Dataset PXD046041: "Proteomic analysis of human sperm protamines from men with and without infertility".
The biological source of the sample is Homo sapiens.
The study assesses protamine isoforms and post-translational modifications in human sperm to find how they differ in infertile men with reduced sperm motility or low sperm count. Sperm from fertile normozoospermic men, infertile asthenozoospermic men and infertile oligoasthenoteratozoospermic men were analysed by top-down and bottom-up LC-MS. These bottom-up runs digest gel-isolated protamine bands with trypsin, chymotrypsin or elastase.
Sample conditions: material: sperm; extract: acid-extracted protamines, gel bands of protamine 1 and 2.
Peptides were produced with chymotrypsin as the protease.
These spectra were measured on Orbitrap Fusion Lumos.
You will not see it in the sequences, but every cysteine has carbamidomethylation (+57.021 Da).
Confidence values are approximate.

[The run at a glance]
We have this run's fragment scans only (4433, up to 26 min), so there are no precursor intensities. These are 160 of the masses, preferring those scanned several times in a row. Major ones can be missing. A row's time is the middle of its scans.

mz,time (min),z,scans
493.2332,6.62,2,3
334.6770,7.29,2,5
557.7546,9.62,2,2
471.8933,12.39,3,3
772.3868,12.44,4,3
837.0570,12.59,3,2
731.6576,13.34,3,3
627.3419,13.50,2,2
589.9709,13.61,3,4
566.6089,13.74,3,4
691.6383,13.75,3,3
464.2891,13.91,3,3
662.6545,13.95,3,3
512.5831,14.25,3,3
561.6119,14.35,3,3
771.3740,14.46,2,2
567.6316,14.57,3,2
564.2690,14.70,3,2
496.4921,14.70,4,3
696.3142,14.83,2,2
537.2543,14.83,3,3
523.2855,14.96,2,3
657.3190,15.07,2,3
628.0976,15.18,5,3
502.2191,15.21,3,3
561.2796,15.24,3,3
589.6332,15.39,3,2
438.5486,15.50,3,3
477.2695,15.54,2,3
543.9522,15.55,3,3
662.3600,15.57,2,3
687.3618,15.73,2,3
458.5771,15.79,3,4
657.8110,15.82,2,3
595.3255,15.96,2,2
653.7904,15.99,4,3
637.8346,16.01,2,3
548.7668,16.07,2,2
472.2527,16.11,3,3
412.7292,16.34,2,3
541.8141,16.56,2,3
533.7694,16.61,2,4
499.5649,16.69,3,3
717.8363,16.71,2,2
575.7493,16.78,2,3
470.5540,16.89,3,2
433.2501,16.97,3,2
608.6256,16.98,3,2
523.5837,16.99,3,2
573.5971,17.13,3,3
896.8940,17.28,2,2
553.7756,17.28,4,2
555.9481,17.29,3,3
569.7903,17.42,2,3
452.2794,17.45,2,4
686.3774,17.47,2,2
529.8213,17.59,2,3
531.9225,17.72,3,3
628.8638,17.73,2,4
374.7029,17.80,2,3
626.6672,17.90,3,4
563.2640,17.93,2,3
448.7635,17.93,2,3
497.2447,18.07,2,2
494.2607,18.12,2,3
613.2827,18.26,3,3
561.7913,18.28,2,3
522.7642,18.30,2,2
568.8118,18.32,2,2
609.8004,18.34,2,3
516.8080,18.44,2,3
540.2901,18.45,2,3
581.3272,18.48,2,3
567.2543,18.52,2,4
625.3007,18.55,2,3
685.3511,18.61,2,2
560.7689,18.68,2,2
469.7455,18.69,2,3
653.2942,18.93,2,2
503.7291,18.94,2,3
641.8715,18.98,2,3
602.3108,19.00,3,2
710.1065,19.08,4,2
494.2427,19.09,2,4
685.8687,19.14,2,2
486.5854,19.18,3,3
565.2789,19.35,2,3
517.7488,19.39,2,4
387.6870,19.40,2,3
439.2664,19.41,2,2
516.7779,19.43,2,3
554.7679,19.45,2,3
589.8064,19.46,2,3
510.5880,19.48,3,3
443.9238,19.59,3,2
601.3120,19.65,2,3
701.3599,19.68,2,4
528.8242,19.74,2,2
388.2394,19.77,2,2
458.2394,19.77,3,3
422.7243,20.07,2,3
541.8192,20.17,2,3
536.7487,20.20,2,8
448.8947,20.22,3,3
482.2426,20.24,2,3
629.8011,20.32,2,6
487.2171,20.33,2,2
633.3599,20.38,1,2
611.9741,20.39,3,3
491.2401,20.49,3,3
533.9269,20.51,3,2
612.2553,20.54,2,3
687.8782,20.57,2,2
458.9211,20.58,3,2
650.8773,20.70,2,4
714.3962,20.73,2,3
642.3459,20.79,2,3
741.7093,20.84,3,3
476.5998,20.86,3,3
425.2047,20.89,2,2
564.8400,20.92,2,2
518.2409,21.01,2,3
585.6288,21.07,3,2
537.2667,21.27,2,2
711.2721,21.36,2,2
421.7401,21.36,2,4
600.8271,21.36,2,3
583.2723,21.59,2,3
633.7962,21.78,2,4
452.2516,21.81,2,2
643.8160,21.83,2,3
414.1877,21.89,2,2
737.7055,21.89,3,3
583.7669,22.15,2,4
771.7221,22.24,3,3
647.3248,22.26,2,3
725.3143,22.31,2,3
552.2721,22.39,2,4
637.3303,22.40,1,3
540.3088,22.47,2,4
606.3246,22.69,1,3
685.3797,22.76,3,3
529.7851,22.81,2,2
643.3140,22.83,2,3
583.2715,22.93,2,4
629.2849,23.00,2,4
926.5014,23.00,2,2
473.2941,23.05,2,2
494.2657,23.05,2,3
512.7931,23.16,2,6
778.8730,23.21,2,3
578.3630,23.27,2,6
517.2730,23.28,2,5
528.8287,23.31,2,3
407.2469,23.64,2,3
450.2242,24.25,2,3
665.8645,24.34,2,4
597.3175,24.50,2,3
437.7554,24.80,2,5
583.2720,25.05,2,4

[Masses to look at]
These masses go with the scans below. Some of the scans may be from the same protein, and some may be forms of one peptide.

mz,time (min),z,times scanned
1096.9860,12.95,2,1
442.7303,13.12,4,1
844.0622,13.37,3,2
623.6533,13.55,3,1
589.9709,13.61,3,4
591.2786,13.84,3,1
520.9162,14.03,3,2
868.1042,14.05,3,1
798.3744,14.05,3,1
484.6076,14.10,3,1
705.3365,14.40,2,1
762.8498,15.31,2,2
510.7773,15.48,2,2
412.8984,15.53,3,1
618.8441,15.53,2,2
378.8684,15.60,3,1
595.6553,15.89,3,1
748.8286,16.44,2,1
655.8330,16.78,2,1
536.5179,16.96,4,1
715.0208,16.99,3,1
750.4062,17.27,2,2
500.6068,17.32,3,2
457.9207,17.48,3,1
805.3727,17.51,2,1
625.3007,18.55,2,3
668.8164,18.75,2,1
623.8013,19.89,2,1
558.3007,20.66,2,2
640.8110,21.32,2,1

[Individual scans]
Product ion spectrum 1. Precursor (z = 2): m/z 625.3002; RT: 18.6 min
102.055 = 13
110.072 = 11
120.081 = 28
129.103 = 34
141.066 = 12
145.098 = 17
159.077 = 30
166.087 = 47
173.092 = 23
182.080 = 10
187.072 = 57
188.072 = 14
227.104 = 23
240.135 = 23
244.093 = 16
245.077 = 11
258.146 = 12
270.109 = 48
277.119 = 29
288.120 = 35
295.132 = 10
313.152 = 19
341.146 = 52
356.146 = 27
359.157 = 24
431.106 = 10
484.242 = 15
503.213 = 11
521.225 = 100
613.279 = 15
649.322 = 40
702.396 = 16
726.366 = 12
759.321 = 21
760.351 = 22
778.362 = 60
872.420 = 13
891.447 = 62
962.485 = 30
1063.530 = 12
Annotated peaks:
y1 +F: 166.087
y2 +E: 295.132
y4 +PE: 521.225
y5 +K: 649.322
y6 +E: 778.362
y7 +I: 891.447
y8 +A: 962.485
y9 +T: 1063.530
b2 +GE: 187.072
b3 +T: 288.120
b4 +A: 359.157
y2-H2O: 277.119
y4-H2O: 503.213
y6-H2O: 760.351
b3-H2O: 270.109
b4-H2O: 341.146
a2: 159.077
int(TA-CO): 145.098
int(TA): 173.092
int(PE): 227.104
int(EK-H2O): 240.135
int(EK): 258.146
int(PEE): 356.146
int(EKPE): 484.242
Imm-E: 102.055
Imm-F: 120.081
First choice: GETAIEKPEEF
Confidence: 99%

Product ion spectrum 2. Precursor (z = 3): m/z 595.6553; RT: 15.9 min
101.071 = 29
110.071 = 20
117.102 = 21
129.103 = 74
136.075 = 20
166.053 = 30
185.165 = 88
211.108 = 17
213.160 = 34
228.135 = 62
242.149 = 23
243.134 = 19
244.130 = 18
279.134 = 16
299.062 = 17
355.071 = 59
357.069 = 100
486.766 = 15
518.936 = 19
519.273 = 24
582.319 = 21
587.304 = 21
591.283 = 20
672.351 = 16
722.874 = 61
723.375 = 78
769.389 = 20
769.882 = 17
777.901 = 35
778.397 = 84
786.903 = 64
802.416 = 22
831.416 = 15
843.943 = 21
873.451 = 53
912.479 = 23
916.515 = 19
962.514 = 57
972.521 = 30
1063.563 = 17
Annotated peaks:
y6: 802.416
y7 +A: 873.451
y8 +V: 972.521
y8++: 486.766
y11++ +EEL: 672.351
y12++ +T: 722.874
y13++ +Q: 786.903
b2 +VL: 213.160
y13-H2O++: 777.901
a2: 185.165
Imm-Q: 101.071
y12++ isotope: 723.375
First choice: VLQTEELVANKQQRE
Confidence: 90%

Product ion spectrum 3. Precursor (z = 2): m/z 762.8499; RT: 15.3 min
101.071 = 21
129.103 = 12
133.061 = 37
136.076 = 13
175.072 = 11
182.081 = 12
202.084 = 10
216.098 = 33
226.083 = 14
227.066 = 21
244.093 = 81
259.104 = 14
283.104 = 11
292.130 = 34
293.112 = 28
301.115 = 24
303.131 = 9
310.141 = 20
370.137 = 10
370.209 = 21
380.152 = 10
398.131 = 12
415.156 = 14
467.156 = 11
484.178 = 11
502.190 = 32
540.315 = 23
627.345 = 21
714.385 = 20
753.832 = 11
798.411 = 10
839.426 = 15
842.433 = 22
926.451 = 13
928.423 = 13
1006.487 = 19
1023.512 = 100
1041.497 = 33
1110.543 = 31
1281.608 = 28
Annotated peaks:
y1 +Y: 182.081
y2 +Q: 310.141
y8: 839.426
y9 +S: 926.451
y10 +P: 1023.512
y11 +S: 1110.543
y13 +GN: 1281.608
b2 +DQ: 244.093
b3 +G: 301.115
b4 +N: 415.156
b5 +S: 502.190
b11: 1041.497
y2-H2O: 292.130
y2-NH3: 293.112
y10-NH3: 1006.487
b2-H2O: 226.083
b2-NH3: 227.066
b3-H2O: 283.104
b4-NH3: 398.131
b5-H2O: 484.178
a2: 216.098
int(SS): 175.072
int(NS): 202.084
int(GNS): 259.104
int(SSQ): 303.131
int(PSGK): 370.209
int(PSGKGI): 540.315
Imm-Q: 101.071
Imm-Y: 136.076
First choice: DQGNSPSGKGISSQY
Confidence: 99%

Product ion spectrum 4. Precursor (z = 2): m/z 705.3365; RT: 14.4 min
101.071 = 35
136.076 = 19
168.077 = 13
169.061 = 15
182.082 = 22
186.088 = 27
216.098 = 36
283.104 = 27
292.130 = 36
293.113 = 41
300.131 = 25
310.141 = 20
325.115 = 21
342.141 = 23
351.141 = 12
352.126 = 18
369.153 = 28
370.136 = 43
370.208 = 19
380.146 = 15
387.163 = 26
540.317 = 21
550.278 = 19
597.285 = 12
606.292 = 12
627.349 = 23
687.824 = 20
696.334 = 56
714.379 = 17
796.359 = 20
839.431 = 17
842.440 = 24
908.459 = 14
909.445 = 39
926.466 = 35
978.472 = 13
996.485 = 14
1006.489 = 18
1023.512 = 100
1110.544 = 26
Relative to scan 3, the neutral mass is about 115.03 Da lighter. Shared peaks include scan 3's y1, y2, y8, y10 and y11. Shifted by that mass: scan 3's b3 to 186.088 (b2 here), b4 to 300.131 (b3 here), b5 to 387.163 (b4 here), b11 to 926.466 (b10 here).
Annotated peaks:
y1 +Y: 182.082
y2 +Q: 310.141
y5 +ISS: 597.285
y8 +GKG: 839.431
y10 +PS: 1023.512
y11 +S: 1110.544
b2 +QG: 186.088
b3 +N: 300.131
b4 +S: 387.163
b10: 926.466
y2-H2O: 292.130
y2-NH3: 293.113
y3-NH3: 380.146
y10-NH3: 1006.489
b2-H2O: 168.077
b2-NH3: 169.061
b3-NH3: 283.104
b4-H2O: 369.153
b4-NH3: 370.136
b9-NH3: 796.359
b10-H2O: 908.459
b10-NH3: 909.445
b11-NH3: 996.485
b13-NH3++: 606.292
a1: 101.071
precursor-H2O++: 696.334
int(SQ): 216.098
int(PSGK): 370.208
int(PSGKGI): 540.317
Imm-Y: 136.076
First choice: QGNSPSGKGISSQY
Confidence: 99%

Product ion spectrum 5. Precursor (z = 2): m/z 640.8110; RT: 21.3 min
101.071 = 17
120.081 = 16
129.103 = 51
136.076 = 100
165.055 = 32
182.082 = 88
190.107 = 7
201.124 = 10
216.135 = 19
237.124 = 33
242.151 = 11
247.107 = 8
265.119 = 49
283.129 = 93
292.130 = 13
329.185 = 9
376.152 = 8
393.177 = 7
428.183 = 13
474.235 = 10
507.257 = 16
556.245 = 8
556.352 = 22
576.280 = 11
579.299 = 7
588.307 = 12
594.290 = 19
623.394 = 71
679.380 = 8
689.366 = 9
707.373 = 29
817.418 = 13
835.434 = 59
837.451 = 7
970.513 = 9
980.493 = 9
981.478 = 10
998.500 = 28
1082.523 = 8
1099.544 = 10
Annotated peaks:
y1 +Y: 182.082
y2 +T: 283.129
b2 +SK: 216.135
b5 +GSF: 507.257
b6 +S: 594.290
b7 +I: 707.373
b8 +Q: 835.434
b9 +Y: 998.500
b10 +T: 1099.544
y2-H2O: 265.119
y3-H2O: 428.183
y4-H2O: 556.245
b6-H2O: 576.280
b7-H2O: 689.366
b8-H2O: 817.418
b9-H2O: 980.493
b9-NH3: 981.478
b10-NH3: 1082.523
a7: 679.380
int(SI): 201.124
int(IQ): 242.151
int(QY): 292.130
int(SIQ): 329.185
int(QYT): 393.177
Imm-Q: 101.071
Imm-F: 120.081
Imm-Y: 136.076
First choice: SKGSFSIQYTY
Confidence: 99%

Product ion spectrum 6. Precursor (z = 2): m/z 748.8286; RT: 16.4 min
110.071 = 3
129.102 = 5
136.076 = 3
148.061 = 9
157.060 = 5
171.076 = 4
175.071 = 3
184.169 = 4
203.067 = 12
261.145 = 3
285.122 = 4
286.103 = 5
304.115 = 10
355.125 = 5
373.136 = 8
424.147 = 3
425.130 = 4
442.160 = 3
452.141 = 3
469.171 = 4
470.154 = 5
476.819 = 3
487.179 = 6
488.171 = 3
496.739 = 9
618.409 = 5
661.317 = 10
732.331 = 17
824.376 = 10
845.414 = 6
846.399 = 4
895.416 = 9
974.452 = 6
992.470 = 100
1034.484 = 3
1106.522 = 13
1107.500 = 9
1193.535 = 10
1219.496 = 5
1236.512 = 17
Annotated peaks:
y1 +E: 148.061
y2 +I: 261.145
y5 +RED: 661.317
y6 +Y: 824.376
y7 +A: 895.416
y8 +P: 992.470
y8++: 496.739
y9 +N: 1106.522
y10 +S: 1193.535
b2 +SD: 203.067
b3 +T: 304.115
b11: 1236.512
b3-H2O: 286.103
b4-H2O: 373.136
b5-H2O: 487.179
b11-NH3: 1219.496
a2: 175.071
int(PAYRED): 732.331
Imm-Y: 136.076
First choice: SDTSNPAYREDIE
Confidence: 99%

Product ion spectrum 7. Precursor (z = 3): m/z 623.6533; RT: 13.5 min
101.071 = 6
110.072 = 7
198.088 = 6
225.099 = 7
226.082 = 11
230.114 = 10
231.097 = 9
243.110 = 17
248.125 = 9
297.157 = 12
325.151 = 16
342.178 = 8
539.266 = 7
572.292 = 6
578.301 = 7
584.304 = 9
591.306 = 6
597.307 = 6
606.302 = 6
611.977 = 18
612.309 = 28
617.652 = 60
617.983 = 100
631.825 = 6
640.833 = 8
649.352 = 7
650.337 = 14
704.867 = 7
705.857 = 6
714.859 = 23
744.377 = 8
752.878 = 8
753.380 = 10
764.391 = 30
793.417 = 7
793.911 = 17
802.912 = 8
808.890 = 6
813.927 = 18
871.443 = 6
Annotated peaks:
y2 +QT: 248.125
y6: 649.352
y11++: 650.337
y12++ +E: 714.859
y13++ +V: 764.391
y14++ +V: 813.927
b2 +QN: 243.110
b3 +V: 342.178
y2-H2O: 230.114
y2-NH3: 231.097
y12-H2O++: 705.857
b2-H2O: 225.099
b2-NH3: 226.082
b3-NH3: 325.151
b13-H2O++: 752.878
b14-NH3++: 802.912
a1: 101.071
precursor-H2O+++: 617.652
precursor-NH3+++: 617.983
Imm-H: 110.072
b13-H2O++ isotope: 753.380
First choice: QNVVEVREEHSSKVQT
Confidence: 85%

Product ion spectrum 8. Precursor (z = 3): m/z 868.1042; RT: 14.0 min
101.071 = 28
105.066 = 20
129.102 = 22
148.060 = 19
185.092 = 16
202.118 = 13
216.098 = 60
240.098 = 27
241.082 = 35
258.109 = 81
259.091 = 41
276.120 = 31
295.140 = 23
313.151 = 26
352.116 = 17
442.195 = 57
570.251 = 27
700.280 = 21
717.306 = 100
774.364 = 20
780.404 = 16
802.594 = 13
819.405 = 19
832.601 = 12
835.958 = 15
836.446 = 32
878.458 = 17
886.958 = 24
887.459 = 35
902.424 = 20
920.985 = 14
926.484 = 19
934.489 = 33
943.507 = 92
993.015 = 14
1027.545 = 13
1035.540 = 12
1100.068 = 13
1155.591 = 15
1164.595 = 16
Annotated peaks:
y1 +E: 148.060
y2 +Q: 276.120
y6: 717.306
b2 +SQ: 216.098
b7: 774.364
b8 +Q: 902.424
b15++: 836.446
b16++ +T: 886.958
b17++ +I: 943.507
b19++ +PS: 1035.540
y2-H2O: 258.109
y2-NH3: 259.091
y6-NH3: 700.280
b16-NH3++: 878.458
b17-H2O++: 934.489
b21-NH3++: 1155.591
int(PS): 185.092
int(PSQ-H2O): 295.140
int(PSQ): 313.151
int(PSQE): 442.195
int(PSQEQ): 570.251
Imm-Q: 101.071
b16++ isotope: 887.459
First choice: SQTEEKAQGKSQKQITIPSQEQE
Confidence: 90%

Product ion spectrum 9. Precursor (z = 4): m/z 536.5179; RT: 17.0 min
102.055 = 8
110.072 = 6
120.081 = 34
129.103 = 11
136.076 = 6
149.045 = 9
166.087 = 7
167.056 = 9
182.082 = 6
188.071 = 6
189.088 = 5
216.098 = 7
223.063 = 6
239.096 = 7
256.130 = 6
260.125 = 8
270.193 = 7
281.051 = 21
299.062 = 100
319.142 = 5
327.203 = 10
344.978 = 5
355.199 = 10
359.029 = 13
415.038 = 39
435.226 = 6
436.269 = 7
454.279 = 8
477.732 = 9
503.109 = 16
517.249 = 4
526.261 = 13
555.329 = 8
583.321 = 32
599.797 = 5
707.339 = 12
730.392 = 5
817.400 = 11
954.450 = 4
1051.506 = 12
Annotated peaks:
y1 +Y: 182.082
y2 +H: 319.142
y7: 817.400
y8 +H: 954.450
y8++: 477.732
y9 +P: 1051.506
y9++: 526.261
y10++ +F: 599.797
y12++ +SQ: 707.339
b2 +RL: 270.193
b4 +PS: 454.279
b5 +E: 583.321
b6 +F: 730.392
b4-H2O: 436.269
a5: 555.329
Imm-E: 102.055
Imm-H: 110.072
Imm-F: 120.081
Imm-Y: 136.076
First choice: RLPSEFSQFPHGQKGQHY
Confidence: 99%

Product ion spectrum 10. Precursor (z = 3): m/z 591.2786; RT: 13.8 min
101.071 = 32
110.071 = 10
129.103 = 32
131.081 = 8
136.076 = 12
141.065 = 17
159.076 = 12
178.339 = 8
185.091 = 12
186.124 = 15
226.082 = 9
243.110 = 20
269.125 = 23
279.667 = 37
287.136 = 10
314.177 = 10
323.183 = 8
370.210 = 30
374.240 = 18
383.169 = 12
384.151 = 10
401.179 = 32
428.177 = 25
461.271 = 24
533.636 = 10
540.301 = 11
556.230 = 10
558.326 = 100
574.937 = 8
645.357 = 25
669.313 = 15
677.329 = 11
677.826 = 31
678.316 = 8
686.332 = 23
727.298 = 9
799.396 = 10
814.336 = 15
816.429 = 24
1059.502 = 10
Annotated peaks:
y4: 374.240
y5 +S: 461.271
y6 +P: 558.326
y6++: 279.667
y7 +S: 645.357
y7++: 323.183
y9 +GN: 816.429
y11 +DQ: 1059.502
y14++ +PSQ: 686.332
b2 +GT: 159.076
b3 +Q: 287.136
b4 +N: 401.179
y7-H2O++: 314.177
y9-NH3: 799.396
y14-H2O++: 677.329
y14-NH3++: 677.826
b2-H2O: 141.065
b3-H2O: 269.125
b4-H2O: 383.169
b4-NH3: 384.151
a2: 131.081
int(PS): 185.091
int(GK): 186.124
int(QN): 243.110
int(PSGK): 370.210
int(PSQD): 428.177
Imm-Q: 101.071
First choice: GTQNPSQDQGNSPSGKGL
Confidence: 50%
Not ruled out: GTQNPSQDQGNSPSGKGI (50%)
I/L variants: identical fragment masses.

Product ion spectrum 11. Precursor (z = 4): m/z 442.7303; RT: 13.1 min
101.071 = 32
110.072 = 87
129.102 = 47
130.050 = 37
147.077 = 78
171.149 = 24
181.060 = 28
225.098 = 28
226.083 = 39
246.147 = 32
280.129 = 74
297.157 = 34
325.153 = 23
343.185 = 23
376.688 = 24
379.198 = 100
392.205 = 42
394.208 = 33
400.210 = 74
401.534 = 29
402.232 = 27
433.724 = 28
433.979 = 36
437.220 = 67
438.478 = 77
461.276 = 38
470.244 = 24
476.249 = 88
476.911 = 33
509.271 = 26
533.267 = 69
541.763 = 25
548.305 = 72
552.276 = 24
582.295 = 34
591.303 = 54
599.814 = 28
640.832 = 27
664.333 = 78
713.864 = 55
Relative to scan 7, this peptide measures about 101.05 Da lighter. Moved by the same mass, divided by the ion's charge: scan 7's y2 to 147.077 (y1 here), y6 to 548.305 (y5 here), y11++ to 599.814 (y10++ here), y12++ to 664.333 (y11++ here), y13++ to 713.864 (y12++ here).
Annotated peaks:
y1 +Q: 147.077
y2 +V: 246.147
y4 +SK: 461.276
y5 +S: 548.305
y6++ +H: 343.185
y10++: 599.814
y10+++: 400.210
y11++ +E: 664.333
y12++ +V: 713.864
y12+++: 476.249
y13+++ +V: 509.271
y1-NH3: 130.050
y9-NH3++: 541.763
y10-NH3++: 591.303
b2-H2O: 225.098
b2-NH3: 226.083
b3-NH3: 325.153
b5-H2O: 552.276
b9-H2O++: 533.267
a1: 101.071
precursor-NH3++++: 438.478
int(SSKV): 402.232
Imm-H: 110.072
First choice: QNVVEVREEHSSKVQ
Confidence: 99%

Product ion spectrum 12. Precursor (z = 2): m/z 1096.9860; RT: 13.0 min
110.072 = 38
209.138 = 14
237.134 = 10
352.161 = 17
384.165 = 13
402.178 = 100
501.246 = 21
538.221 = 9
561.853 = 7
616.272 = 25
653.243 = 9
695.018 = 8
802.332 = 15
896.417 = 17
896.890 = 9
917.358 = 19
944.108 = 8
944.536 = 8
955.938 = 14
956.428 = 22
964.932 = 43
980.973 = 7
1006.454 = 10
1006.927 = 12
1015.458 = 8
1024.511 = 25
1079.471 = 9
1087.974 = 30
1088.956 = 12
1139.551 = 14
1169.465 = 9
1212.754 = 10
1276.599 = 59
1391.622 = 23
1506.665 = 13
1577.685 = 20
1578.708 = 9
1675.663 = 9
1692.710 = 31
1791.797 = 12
Annotated peaks:
y8: 1024.511
y9 +D: 1139.551
y10 +H: 1276.599
y11 +D: 1391.622
y12 +N(deam): 1506.665
y13 +A: 1577.685
y14 +D: 1692.710
y15 +V: 1791.797
y16++ +H: 964.932
b3 +TYH: 402.178
b4 +V: 501.246
b5 +D: 616.272
b7 +AN(deam): 802.332
b8 +D: 917.358
b10 +HD: 1169.465
b17++: 1006.454
y14-NH3: 1675.663
y16-H2O++: 955.938
y16-NH3++: 956.428
b3-H2O: 384.165
precursor-H2O++: 1087.974
int(HV-CO): 209.138
int(HV): 237.134
int(HVD): 352.161
Imm-H: 110.072
First choice: TYHVDAN(deam)DHDQSRKSQQY
Confidence: 99%

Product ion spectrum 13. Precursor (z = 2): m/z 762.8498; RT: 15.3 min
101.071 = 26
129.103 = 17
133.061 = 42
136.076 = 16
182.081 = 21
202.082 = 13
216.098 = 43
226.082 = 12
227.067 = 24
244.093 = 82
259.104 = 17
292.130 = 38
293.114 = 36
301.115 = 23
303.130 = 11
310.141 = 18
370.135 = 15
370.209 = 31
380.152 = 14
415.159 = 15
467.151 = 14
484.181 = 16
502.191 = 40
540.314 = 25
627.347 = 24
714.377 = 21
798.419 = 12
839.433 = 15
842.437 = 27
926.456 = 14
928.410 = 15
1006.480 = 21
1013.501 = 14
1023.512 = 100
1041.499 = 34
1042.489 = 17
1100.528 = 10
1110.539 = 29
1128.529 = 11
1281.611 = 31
Same precursor as scan 3 and at about the same time. The peaks in common include scan 3's b11, y1, y2, y8, y9, y10, y11 and y13.
Annotated peaks:
y1 +Y: 182.081
y2 +Q: 310.141
y8: 839.433
y9 +S: 926.456
y10 +P: 1023.512
y11 +S: 1110.539
y13 +GN: 1281.611
b2 +DQ: 244.093
b3 +G: 301.115
b4 +N: 415.159
b5 +S: 502.191
b10: 928.410
b11 +I: 1041.499
b12 +S: 1128.529
y2-H2O: 292.130
y2-NH3: 293.114
y10-NH3: 1006.480
b2-H2O: 226.082
b2-NH3: 227.067
b5-H2O: 484.181
a2: 216.098
a11: 1013.501
a12: 1100.528
int(NS): 202.082
int(GNS): 259.104
int(SSQ): 303.130
int(PSGK): 370.209
int(PSGKGI): 540.314
Imm-Q: 101.071
Imm-Y: 136.076
First choice: DQGNSPSGKGISSQY
Confidence: 99%

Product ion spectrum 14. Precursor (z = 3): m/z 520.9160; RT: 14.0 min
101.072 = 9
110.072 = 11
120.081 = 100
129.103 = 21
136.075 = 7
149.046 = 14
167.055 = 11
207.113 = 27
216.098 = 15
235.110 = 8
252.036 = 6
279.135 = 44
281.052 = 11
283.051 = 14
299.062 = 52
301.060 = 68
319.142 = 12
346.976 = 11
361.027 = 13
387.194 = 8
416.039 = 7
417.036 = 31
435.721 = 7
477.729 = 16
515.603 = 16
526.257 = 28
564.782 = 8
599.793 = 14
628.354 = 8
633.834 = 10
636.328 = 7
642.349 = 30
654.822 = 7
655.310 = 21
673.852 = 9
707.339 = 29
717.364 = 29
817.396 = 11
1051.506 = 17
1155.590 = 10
Compared with scan 9, the neutral mass is about 582.32 Da lighter. The peaks in common include that scan's y2, y7, y8++, y9, y9++, y10++ and y12++.
Annotated peaks:
y2 +HY: 319.142
y7: 817.396
y8++ +H: 477.729
y9 +P: 1051.506
y9++: 526.257
y10++ +F: 599.793
y12++ +SQ: 707.339
b2 +FS: 235.110
y11-NH3++: 655.310
a2: 207.113
Imm-Q: 101.072
Imm-H: 110.072
Imm-F: 120.081
Imm-Y: 136.075
First choice: FSQFPHGQKGQHY
Confidence: 99%

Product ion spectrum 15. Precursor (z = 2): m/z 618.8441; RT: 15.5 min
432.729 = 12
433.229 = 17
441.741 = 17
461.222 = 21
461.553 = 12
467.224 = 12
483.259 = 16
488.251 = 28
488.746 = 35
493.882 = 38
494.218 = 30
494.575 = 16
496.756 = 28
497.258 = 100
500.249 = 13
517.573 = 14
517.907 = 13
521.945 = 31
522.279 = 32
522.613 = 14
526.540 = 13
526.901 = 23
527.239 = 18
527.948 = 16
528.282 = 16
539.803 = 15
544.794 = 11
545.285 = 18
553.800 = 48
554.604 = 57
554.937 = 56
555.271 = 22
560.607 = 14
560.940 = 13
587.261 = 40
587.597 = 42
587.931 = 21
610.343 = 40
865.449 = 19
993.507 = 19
Annotated peaks:
b8++: 432.729
b9++ +Q: 496.756
b9-NH3++: 488.251
b10-NH3++: 544.794
precursor-NH3++: 610.343
First choice: QRHLGGSQQLL
Confidence: 35%

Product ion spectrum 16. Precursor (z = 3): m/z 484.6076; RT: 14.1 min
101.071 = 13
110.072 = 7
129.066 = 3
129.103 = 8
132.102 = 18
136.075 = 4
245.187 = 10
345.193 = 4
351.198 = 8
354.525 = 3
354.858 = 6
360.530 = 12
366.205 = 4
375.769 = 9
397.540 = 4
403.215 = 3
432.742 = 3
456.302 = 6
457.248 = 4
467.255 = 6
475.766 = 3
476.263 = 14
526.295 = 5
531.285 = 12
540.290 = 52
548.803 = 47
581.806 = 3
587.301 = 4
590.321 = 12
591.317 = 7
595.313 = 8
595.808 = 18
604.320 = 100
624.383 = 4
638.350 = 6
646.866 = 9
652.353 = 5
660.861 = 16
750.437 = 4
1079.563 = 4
Annotated peaks:
y1 +L: 132.102
y2 +L: 245.187
b6: 750.437
b8++ +GG: 432.742
b9++ +S: 476.263
b10 +Q: 1079.563
b10++: 540.290
b11++ +Q: 604.320
b12++ +L: 660.861
b9-H2O++: 467.255
b10-H2O++: 531.285
b11-H2O++: 595.313
b11-NH3++: 595.808
b12-NH3++: 652.353
Imm-Q: 101.071
Imm-H: 110.072
First choice: KSQRHLGGSQQLL
Confidence: 99%

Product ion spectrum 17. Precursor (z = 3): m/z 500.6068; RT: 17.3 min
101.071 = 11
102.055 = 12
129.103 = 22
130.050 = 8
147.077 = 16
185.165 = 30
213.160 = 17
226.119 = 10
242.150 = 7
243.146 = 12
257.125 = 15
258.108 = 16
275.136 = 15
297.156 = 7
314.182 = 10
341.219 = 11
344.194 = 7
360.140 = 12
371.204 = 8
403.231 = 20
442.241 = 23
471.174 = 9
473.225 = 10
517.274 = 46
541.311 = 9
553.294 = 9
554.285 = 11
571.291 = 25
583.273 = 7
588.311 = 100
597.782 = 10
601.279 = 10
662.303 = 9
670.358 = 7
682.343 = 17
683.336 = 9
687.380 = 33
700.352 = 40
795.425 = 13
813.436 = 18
Compared with scan 2, the neutral mass is about 285.15 Da lighter. Recurring here: that scan's b2. Shifted by that mass, divided by the ion's charge: scan 2's y6 to 517.274 (y4 here), y7 to 588.311 (y5 here), y8 to 687.380 (y6 here), y8++ to 344.194 (y6++ here).
Annotated peaks:
y1 +Q: 147.077
y2 +Q: 275.136
y3 +K: 403.231
y4 +N: 517.274
y5 +A: 588.311
y6 +V: 687.380
y6++: 344.194
b2 +VL: 213.160
b3 +Q: 341.219
b6 +TEE: 700.352
b7 +L: 813.436
y1-NH3: 130.050
y2-H2O: 257.125
y2-NH3: 258.108
y6-NH3: 670.358
b5-H2O: 553.294
b5-NH3: 554.285
b6-H2O: 682.343
b7-H2O: 795.425
a2: 185.165
int(LQ): 242.150
int(NK): 243.146
int(ANK): 314.182
int(TEE): 360.140
int(NKQ): 371.204
int(ANKQ): 442.241
int(TEEL): 473.225
Imm-Q: 101.071
Imm-E: 102.055
First choice: VLQTEELVANKQQ
Confidence: 99%

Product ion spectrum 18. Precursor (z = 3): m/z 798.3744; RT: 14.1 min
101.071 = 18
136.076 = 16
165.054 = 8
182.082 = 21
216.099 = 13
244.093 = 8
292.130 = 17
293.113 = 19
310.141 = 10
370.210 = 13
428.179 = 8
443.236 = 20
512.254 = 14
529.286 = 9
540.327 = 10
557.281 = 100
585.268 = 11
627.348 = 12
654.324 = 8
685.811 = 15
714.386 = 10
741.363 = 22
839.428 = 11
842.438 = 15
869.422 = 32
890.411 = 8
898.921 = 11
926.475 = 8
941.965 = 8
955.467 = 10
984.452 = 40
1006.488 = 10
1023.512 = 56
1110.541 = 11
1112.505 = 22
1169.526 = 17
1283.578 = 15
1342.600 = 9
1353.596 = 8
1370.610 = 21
Relative to scan 3, this peptide measures about 868.42 Da heavier. Recurring here: that scan's y1, y2, y8, y10 and y11. Moved by the same mass: that scan's b2 to 1112.505 (b10 here), b3 to 1169.526 (b11 here), b4 to 1283.578 (b12 here), b5 to 1370.610 (b13 here).
Annotated peaks:
y1 +Y: 182.082
y2 +Q: 310.141
y8: 839.428
y9 +S: 926.475
y10 +P: 1023.512
y10++: 512.254
y11 +S: 1110.541
b4: 443.236
b5 +N: 557.281
b6 +P: 654.324
b7 +S: 741.363
b8 +Q: 869.422
b9 +D: 984.452
b10 +Q: 1112.505
b11 +G: 1169.526
b11++: 585.268
b12 +N: 1283.578
b13 +S: 1370.610
b13++: 685.811
b18++: 898.921
b19++ +I: 955.467
y2-H2O: 292.130
y2-NH3: 293.113
y10-NH3: 1006.488
b13-NH3: 1353.596
b18-NH3++: 890.411
a5: 529.286
int(SQ): 216.099
int(QD): 244.093
int(PSGK): 370.210
int(PSQD): 428.179
Imm-Q: 101.071
Imm-Y: 136.076
First choice: RGTQNPSQDQGNSPSGKGISSQY
Confidence: 99%

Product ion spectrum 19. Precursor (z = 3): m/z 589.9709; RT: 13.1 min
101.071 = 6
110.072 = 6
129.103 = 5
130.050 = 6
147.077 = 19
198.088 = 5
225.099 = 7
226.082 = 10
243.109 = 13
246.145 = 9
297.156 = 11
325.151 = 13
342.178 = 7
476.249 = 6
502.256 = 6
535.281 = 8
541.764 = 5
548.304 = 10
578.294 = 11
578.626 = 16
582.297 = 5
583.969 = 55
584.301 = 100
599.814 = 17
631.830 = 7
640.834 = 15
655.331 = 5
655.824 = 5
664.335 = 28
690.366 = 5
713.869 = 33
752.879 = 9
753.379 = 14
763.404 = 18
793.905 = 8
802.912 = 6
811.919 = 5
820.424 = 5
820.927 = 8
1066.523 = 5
Same neutral mass as scan 11, at another charge and at about the same time. The peaks in common include that scan's y1, y2, y5, y10++, y11++, y12++ and y12+++.
Annotated peaks:
y1 +Q: 147.077
y2 +V: 246.145
y5 +SSK: 548.304
y10++: 599.814
y11++ +E: 664.335
y12++ +V: 713.869
y12+++: 476.249
y13++ +V: 763.404
y14++ +N: 820.424
b2 +QN: 243.109
b3 +V: 342.178
y1-NH3: 130.050
y9-NH3++: 541.764
y11-H2O++: 655.331
y11-NH3++: 655.824
y14-NH3++: 811.919
b2-H2O: 225.099
b2-NH3: 226.082
b3-NH3: 325.151
b9-NH3: 1066.523
b13-H2O++: 752.879
b13-NH3++: 753.379
b14-NH3++: 802.912
a1: 101.071
precursor-H2O+++: 583.969
precursor-NH3+++: 584.301
Imm-H: 110.072
y14++ isotope: 820.927
First choice: QNVVEVREEHSSKVQ
Confidence: 99%

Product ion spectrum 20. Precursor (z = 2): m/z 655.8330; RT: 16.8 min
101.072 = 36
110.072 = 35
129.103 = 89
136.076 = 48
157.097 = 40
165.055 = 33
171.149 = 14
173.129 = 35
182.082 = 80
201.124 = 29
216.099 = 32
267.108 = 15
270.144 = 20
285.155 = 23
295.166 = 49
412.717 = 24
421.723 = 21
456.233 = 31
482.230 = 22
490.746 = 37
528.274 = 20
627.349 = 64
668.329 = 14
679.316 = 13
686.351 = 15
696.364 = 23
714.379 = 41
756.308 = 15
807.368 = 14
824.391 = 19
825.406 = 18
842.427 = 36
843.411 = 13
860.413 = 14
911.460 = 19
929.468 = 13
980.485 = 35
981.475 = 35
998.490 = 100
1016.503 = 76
Annotated peaks:
y1 +Y: 182.082
y2 +I: 295.166
b2 +GV: 157.097
b3 +Q: 285.155
b5 +KD: 528.274
b6 +V: 627.349
b7 +S: 714.379
b8++ +Q: 421.723
b9 +S: 929.468
b10 +S: 1016.503
b7-H2O: 696.364
b8-NH3: 825.406
b8-H2O++: 412.717
b9-H2O: 911.460
b9-H2O++: 456.233
b10-H2O: 998.490
a2: 129.103
int(SI-CO): 173.129
int(SI): 201.124
int(SQ): 216.099
Imm-Q: 101.072
Imm-Y: 136.076
First choice: GVQKDVSQSSIY
Confidence: 99%

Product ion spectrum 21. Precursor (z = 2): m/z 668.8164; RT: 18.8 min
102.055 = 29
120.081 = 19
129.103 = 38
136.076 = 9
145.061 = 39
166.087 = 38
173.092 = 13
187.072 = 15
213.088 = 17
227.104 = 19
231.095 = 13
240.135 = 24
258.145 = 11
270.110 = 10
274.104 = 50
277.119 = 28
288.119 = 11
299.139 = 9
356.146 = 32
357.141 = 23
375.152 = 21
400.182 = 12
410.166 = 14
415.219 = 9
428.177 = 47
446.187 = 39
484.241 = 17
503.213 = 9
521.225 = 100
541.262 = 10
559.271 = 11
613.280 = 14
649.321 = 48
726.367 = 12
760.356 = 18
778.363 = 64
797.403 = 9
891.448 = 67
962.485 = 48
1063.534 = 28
Against scan 1, this peptide measures about 87.03 Da heavier. The peaks in common include scan 1's y1, y4, y5, y6, y7, y8 and y9. Shifted by that mass: scan 1's b2 to 274.104 (b3 here), b3 to 375.152 (b4 here), b4 to 446.187 (b5 here).
Annotated peaks:
y1 +F: 166.087
y4 +PEE: 521.225
y5 +K: 649.321
y6 +E: 778.363
y7 +I: 891.448
y8 +A: 962.485
y9 +T: 1063.534
b2 +SG: 145.061
b3 +E: 274.104
b4 +T: 375.152
b5 +A: 446.187
b6 +I: 559.271
y2-H2O: 277.119
y4-H2O: 503.213
y6-H2O: 760.356
b4-H2O: 357.141
b5-H2O: 428.177
b6-H2O: 541.262
int(TA): 173.092
int(GE): 187.072
int(PE): 227.104
int(EK-H2O): 240.135
int(EK): 258.145
int(GET-H2O): 270.110
int(GET): 288.119
int(PEE): 356.146
int(ETAI): 415.219
int(EKPE): 484.241
Imm-E: 102.055
Imm-F: 120.081
First choice: SGETAIEKPEEF
Confidence: 99%

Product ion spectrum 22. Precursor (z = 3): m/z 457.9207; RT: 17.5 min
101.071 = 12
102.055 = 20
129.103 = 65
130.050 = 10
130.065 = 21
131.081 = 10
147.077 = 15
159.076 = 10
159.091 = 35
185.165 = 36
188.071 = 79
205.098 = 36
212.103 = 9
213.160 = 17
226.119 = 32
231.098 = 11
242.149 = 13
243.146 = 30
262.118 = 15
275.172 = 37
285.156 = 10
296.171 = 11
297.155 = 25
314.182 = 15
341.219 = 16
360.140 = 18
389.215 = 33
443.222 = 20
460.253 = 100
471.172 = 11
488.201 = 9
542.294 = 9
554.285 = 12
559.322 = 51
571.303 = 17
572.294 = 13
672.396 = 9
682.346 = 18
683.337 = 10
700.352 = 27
Compared with scan 17, the neutral mass is about 128.06 Da lighter. Shared peaks include that scan's b2, b3, b6 and y1. Moved by the same mass: that scan's y3 to 275.172 (y2 here), y4 to 389.215 (y3 here), y5 to 460.253 (y4 here), y6 to 559.322 (y5 here).
Annotated peaks:
y1 +Q: 147.077
y2 +K: 275.172
y3 +N: 389.215
y4 +A: 460.253
y5 +V: 559.322
b2 +VL: 213.160
b3 +Q: 341.219
b6 +TEE: 700.352
y1-NH3: 130.050
y4-NH3: 443.222
y5-NH3: 542.294
b5-NH3: 554.285
b6-H2O: 682.346
a2: 185.165
int(TE): 231.098
int(LQ): 242.149
int(NK): 243.146
int(VAN): 285.156
int(ANK): 314.182
int(TEE): 360.140
int(QTEE): 488.201
Imm-Q: 101.071
Imm-E: 102.055
First choice: VLQTEELVANKQ
Confidence: 99%

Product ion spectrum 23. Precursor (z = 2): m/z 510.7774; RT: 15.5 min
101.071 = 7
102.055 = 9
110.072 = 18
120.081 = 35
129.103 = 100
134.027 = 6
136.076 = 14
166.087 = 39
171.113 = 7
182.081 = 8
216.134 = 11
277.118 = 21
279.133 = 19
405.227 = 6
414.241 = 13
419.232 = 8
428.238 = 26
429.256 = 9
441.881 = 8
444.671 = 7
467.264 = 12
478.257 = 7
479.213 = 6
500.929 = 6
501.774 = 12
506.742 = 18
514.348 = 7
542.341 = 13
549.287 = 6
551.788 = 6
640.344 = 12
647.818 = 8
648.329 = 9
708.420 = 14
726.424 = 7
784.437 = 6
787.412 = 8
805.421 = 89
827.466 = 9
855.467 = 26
Annotated peaks:
y1 +F: 166.087
y4 +PSE: 479.213
y7 +GRL: 805.421
y8++ +K: 467.264
b2 +SK: 216.134
b4 +GR: 429.256
b5 +L: 542.341
b7 +PS: 726.424
b8 +E: 855.467
b8++: 428.238
y2-H2O: 277.118
y7-H2O: 787.412
b7-H2O: 708.420
b8-H2O++: 419.232
a5: 514.348
precursor-H2O++: 501.774
Imm-E: 102.055
Imm-F: 120.081
First choice: SKGRLPSEF
Confidence: 99%

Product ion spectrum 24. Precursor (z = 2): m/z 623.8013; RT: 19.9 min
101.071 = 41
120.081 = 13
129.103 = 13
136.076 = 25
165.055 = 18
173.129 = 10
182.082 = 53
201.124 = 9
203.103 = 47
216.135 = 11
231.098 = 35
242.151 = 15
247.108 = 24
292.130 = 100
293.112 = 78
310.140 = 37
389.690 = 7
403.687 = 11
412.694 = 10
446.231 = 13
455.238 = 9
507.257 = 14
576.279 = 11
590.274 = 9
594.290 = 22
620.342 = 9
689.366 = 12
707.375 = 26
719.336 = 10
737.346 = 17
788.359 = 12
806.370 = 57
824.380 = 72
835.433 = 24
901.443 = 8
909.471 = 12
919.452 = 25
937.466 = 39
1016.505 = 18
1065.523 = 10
Annotated peaks:
y1 +Y: 182.082
y2 +Q: 310.140
y9: 1016.505
b2 +TE: 231.098
b6: 590.274
b7 +F: 737.346
b8 +S: 824.380
b8++: 412.694
b9 +I: 937.466
b10 +Q: 1065.523
y2-H2O: 292.130
y2-NH3: 293.112
b7-H2O: 719.336
b8-H2O: 806.370
b8-H2O++: 403.687
b9-H2O: 919.452
a2: 203.103
a9: 909.471
int(SI-CO): 173.129
int(SI): 201.124
int(SK): 216.135
int(IQ): 242.151
Imm-Q: 101.071
Imm-F: 120.081
Imm-Y: 136.076
First choice: TESKGSFSIQY
Confidence: 99%

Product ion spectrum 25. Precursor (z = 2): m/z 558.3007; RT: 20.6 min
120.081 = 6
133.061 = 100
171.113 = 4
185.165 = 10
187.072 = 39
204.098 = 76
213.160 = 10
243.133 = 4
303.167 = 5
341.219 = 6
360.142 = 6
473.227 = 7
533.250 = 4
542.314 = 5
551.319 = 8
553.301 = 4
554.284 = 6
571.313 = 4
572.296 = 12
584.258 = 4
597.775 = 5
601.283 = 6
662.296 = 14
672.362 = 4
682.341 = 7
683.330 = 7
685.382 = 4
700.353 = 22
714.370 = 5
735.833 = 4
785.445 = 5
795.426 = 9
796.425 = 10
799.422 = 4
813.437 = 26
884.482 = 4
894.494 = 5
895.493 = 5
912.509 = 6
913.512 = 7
Compared with scan 22, the neutral mass is about 256.15 Da lighter. Shared peaks include scan 22's b2, b3 and b6. Shifted by that mass: scan 22's y3 to 133.061 (y1 here), y4 to 204.098 (y2 here), y5 to 303.167 (y3 here).
Annotated peaks:
y1 +N: 133.061
y2 +A: 204.098
y3 +V: 303.167
b2 +VL: 213.160
b3 +Q: 341.219
b5 +TE: 571.313
b6 +E: 700.353
b7 +L: 813.437
b8 +V: 912.509
y2-NH3: 187.072
b5-H2O: 553.301
b5-NH3: 554.284
b6-H2O: 682.341
b6-NH3: 683.330
b7-H2O: 795.426
b8-H2O: 894.494
a2: 185.165
a6: 672.362
a7: 785.445
int(VA): 171.113
int(EL): 243.133
int(TEE): 360.142
int(TEEL): 473.227
b8-H2O isotope: 895.493
First choice: VLQTEELVAN
Confidence: 99%

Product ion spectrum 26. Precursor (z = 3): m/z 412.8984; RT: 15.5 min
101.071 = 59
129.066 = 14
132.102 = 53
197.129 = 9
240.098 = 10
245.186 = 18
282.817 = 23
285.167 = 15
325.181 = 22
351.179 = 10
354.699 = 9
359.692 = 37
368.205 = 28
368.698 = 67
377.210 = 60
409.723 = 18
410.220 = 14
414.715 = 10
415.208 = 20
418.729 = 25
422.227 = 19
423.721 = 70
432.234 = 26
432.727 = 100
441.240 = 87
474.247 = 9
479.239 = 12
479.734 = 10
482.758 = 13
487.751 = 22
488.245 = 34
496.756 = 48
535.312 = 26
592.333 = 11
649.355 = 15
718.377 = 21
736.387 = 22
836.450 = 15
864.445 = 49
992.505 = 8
Compared with scan 16, the neutral mass is about 215.13 Da lighter. The peaks in common include scan 16's y1 and y2. Shifted by that mass, divided by the ion's charge: scan 16's b6 to 535.312 (b4 here), b8++ to 325.181 (b6++ here), b9++ to 368.698 (b7++ here), b10 to 864.445 (b8 here), b10++ to 432.727 (b8++ here).
Annotated peaks:
y1 +L: 132.102
y2 +L: 245.186
b2 +QR: 285.167
b3 +H: 422.227
b4 +L: 535.312
b5 +G: 592.333
b6 +G: 649.355
b6++: 325.181
b7 +S: 736.387
b7++: 368.698
b8 +Q: 864.445
b8++: 432.727
b9 +Q: 992.505
b9++: 496.756
b7-H2O: 718.377
b7-H2O++: 359.692
b8-H2O++: 423.721
b9-H2O++: 487.751
b9-NH3++: 488.245
a1: 101.071
a8: 836.450
First choice: QRHLGGSQQLL
Confidence: 99%

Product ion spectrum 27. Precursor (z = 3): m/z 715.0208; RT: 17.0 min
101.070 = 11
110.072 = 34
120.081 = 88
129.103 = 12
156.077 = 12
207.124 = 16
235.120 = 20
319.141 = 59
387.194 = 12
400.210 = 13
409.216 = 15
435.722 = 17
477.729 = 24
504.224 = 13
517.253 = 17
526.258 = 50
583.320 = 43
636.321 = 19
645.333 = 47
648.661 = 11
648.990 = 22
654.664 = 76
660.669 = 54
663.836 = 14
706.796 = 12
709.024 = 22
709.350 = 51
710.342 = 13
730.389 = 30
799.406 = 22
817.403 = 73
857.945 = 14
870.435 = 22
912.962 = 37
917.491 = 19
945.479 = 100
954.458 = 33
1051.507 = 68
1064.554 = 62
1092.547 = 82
The same neutral mass as scan 9, at another charge and at about the same time. The peaks in common include scan 9's b5, b6, y2, y7, y8, y8++, y9 and y9++.
Annotated peaks:
y2 +HY: 319.141
y4 +GQ: 504.224
y7 +GQK: 817.403
y8 +H: 954.458
y8++: 477.729
y9 +P: 1051.507
y9++: 526.258
b5: 583.320
b6 +F: 730.389
b7++ +S: 409.216
b8 +Q: 945.479
b9 +F: 1092.547
b11++ +PH: 663.836
b16++: 912.962
b7-H2O: 799.406
b7-H2O++: 400.210
a8: 917.491
a9: 1064.554
precursor-H2O+++: 709.024
precursor-NH3+++: 709.350
int(PH-CO): 207.124
int(PH): 235.120
Imm-Q: 101.070
Imm-H: 110.072
Imm-F: 120.081
First choice: RLPSEFSQFPHGQKGQHY
Confidence: 99%

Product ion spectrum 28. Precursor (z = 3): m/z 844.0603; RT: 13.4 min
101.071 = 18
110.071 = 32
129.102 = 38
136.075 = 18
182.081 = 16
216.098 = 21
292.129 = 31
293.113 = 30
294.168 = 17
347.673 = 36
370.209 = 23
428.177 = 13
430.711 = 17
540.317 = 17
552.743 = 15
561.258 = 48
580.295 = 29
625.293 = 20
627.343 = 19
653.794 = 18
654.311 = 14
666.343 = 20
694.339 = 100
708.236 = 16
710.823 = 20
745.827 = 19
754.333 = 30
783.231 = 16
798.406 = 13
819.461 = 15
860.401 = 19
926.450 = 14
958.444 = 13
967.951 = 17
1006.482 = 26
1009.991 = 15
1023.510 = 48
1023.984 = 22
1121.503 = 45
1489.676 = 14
Against scan 18, this peptide measures about 137.06 Da heavier. Shared peaks include that scan's y1 and y10. Shifted by that mass, divided by the ion's charge: that scan's b4 to 580.295 (b5 here), b5 to 694.339 (b6 here), b8 to 1006.482 (b9 here), b9 to 1121.503 (b10 here), b11++ to 653.794 (b12++ here).
Annotated peaks:
y1 +Y: 182.081
y6: 654.311
y9 +SGK: 926.450
y10 +P: 1023.510
b2 +HR: 294.168
b5 +GTQ: 580.295
b6 +N: 694.339
b6++: 347.673
b9 +PSQ: 1006.482
b10 +D: 1121.503
b10++: 561.258
b11++ +Q: 625.293
b12++ +G: 653.794
b13++ +N: 710.823
b14++ +S: 754.333
b20++: 1023.984
y2-H2O: 292.129
y2-NH3: 293.113
b8-H2O: 860.401
b8-H2O++: 430.711
b10-NH3++: 552.743
b14-H2O: 1489.676
b14-NH3++: 745.827
b19-H2O++: 958.444
a6: 666.343
int(SQ): 216.098
int(PSGK): 370.209
int(PSQD): 428.177
int(PSGKGI): 540.317
Imm-Q: 101.071
Imm-H: 110.071
Imm-Y: 136.075
First choice: HRGTQNPSQDQGNSPSGKGISSQY
Confidence: 99%

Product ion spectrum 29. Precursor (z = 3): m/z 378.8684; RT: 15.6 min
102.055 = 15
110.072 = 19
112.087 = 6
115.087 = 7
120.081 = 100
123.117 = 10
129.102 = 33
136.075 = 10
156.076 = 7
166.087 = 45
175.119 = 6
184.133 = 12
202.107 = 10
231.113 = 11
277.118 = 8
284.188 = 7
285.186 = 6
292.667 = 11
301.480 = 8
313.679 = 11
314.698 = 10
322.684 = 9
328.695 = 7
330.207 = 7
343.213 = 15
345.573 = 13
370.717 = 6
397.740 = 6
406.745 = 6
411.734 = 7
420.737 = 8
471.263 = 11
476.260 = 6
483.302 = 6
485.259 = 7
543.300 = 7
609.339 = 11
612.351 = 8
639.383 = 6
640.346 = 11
Compared with scan 23, this peptide measures about 114.04 Da heavier. The peaks in common include scan 23's y1. Moved by the same mass, divided by the ion's charge: scan 23's b4 to 543.300 (b6 here), b8++ to 485.259 (b10++ here).
Annotated peaks:
y1 +F: 166.087
b6: 543.300
b7++ +L: 328.695
b9++ +PS: 420.737
b10++ +E: 485.259
y2-H2O: 277.118
b9-H2O++: 411.734
Imm-E: 102.055
Imm-R-NH3: 112.087
Imm-F: 120.081
First choice: GGSKGRLPSEF
Confidence: 85%

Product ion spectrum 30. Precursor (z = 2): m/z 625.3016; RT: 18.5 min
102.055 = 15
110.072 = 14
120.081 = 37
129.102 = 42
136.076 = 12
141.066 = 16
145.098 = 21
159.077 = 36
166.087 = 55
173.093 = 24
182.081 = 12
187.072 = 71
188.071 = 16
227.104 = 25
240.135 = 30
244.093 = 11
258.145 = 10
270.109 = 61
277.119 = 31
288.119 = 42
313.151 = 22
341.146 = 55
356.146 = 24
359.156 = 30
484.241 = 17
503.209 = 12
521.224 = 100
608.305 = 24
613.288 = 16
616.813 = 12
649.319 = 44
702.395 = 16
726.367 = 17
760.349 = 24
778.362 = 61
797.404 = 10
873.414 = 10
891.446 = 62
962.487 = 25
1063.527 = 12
The same precursor as scan 1 and at about the same time. Shared peaks include scan 1's b4, y1, y4, y5, y6, y7, y8 and y9.
Annotated peaks:
y1 +F: 166.087
y4 +PEE: 521.224
y5 +K: 649.319
y6 +E: 778.362
y7 +I: 891.446
y8 +A: 962.487
y9 +T: 1063.527
b2 +GE: 187.072
b3 +T: 288.119
b4 +A: 359.156
y2-H2O: 277.119
y4-H2O: 503.209
y6-H2O: 760.349
b3-H2O: 270.109
b4-H2O: 341.146
a2: 159.077
int(TA-CO): 145.098
int(TA): 173.093
int(PE): 227.104
int(EK-H2O): 240.135
int(EK): 258.145
int(PEE): 356.146
int(EKPE): 484.241
Imm-E: 102.055
Imm-F: 120.081
First choice: GETAIEKPEEF
Confidence: 99%

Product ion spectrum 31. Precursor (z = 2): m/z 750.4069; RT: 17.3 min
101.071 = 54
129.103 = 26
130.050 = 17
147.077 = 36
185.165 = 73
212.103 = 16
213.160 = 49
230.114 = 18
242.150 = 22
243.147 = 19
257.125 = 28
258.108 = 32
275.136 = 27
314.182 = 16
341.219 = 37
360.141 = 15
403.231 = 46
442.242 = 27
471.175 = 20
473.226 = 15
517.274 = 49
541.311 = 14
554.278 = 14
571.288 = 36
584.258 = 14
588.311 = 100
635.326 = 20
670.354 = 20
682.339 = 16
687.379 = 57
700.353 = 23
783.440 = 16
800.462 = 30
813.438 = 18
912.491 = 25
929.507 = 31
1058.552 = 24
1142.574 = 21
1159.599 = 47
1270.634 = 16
Same neutral mass as scan 17, at another charge and at about the same time. The peaks in common include that scan's b6, b7, y1, y2, y3, y4, y5 and y6.
Annotated peaks:
y1 +Q: 147.077
y2 +Q: 275.136
y3 +K: 403.231
y4 +N: 517.274
y5 +A: 588.311
y6 +V: 687.379
y7 +L: 800.462
y8 +E: 929.507
y9 +E: 1058.552
y10 +T: 1159.599
b2 +VL: 213.160
b3 +Q: 341.219
b6 +TEE: 700.353
b7 +L: 813.438
y1-NH3: 130.050
y2-H2O: 257.125
y2-NH3: 258.108
y5-NH3: 571.288
y6-NH3: 670.354
y7-NH3: 783.440
y10-NH3: 1142.574
y11-NH3: 1270.634
y11-H2O++: 635.326
b5-NH3: 554.278
b6-H2O: 682.339
a2: 185.165
int(QT-H2O): 212.103
int(QT): 230.114
int(LQ): 242.150
int(NK): 243.147
int(ANK): 314.182
int(TEE): 360.141
int(ANKQ): 442.242
int(TEEL): 473.226
Imm-Q: 101.071
First choice: VLQTEELVANKQQ
Confidence: 99%

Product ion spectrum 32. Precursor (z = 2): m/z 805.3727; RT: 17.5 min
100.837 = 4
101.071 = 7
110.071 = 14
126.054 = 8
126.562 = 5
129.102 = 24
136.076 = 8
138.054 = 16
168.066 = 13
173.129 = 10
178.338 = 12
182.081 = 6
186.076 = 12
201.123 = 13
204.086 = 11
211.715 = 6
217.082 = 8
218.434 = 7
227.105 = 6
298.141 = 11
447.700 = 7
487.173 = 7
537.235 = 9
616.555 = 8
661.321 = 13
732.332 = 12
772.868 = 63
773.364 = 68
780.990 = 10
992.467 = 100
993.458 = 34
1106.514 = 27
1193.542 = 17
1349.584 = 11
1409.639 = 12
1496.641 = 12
Relative to scan 6, this peptide measures about 113.09 Da heavier. Recurring here: scan 6's y5, y8, y9 and y10. Shifted by that mass: that scan's b11 to 1349.584 (b12 here).
Annotated peaks:
y5: 661.321
y8 +PAY: 992.467
y9 +N: 1106.514
y10 +S: 1193.542
y12 +DT: 1409.639
y13 +S: 1496.641
b2 +LS: 201.123
b12: 1349.584
b3-H2O: 298.141
a2: 173.129
int(PAYRED): 732.332
Imm-Y: 136.076
First choice: LSDTSNPAYREDIE
Confidence: 99%

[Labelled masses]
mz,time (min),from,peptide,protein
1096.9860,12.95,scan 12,TYHVDAN(deam)DHDQSRKSQQY,SEMG1
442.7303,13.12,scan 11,QNVVEVREEHSSKVQ,SEMG1
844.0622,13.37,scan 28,HRGTQNPSQDQGNSPSGKGISSQY,SEMG1
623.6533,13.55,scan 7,QNVVEVREEHSSKVQT,SEMG1
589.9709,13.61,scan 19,QNVVEVREEHSSKVQ,SEMG1
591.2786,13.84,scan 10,GTQNPSQDQGNSPSGKGL (I or L uncertain),SEMG1 (or a close relative)
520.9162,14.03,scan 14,FSQFPHGQKGQHY,SEMG1
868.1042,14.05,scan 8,SQTEEKAQGKSQKQITIPSQEQE,SEMG1
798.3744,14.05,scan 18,RGTQNPSQDQGNSPSGKGISSQY,SEMG1
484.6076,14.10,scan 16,KSQRHLGGSQQLL,SEMG1
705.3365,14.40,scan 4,QGNSPSGKGISSQY,SEMG1
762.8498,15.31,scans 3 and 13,DQGNSPSGKGISSQY,SEMG1
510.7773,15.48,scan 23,SKGRLPSEF,SEMG1
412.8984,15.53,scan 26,QRHLGGSQQLL,SEMG1
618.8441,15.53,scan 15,QRHLGGSQQLL (only a guess),"SEMG1, if the peptide is right"
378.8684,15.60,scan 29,GGSKGRLPSEF,SEMG1
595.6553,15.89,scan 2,VLQTEELVANKQQRE,SEMG1
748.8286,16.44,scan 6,SDTSNPAYREDIE,SPESP1
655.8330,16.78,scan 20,GVQKDVSQSSIY,SEMG1
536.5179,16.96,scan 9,RLPSEFSQFPHGQKGQHY,SEMG1
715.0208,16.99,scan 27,RLPSEFSQFPHGQKGQHY,SEMG1
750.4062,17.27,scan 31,VLQTEELVANKQQ,SEMG1
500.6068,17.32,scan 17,VLQTEELVANKQQ,SEMG1
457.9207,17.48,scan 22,VLQTEELVANKQ,SEMG1
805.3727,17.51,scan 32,LSDTSNPAYREDIE,SPESP1
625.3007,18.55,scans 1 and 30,GETAIEKPEEF,SPESP1
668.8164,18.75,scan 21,SGETAIEKPEEF,SPESP1
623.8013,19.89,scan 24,TESKGSFSIQY,SEMG1
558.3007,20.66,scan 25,VLQTEELVAN,SEMG1
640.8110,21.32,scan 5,SKGSFSIQYTY,SEMG1

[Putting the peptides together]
- Scans 1, 6, 21, 30 and 32: 4 peptides of Sperm equatorial segment protein 1 (SPESP1, Q6UW49). These scans cover residues 203-214 and 242-255 of its 350 residues.
- Scans 2, 3, 4, 5, 7, 8, 9, 10, 11, 12, 13, 14, 16, 17, 18, 19, 20, 22, 23, 24, 25, 26, 27, 28, 29 and 31: 22 peptides of Semenogelin-1 (SEMG1, P04279). These scans cover residues 26-48, 57-85, 95-107, 136-159, 195-209, 221-236 and 304-338 of its 462 residues. 1 of the peptides could also come from a close relative. Scan 15 may belong here too.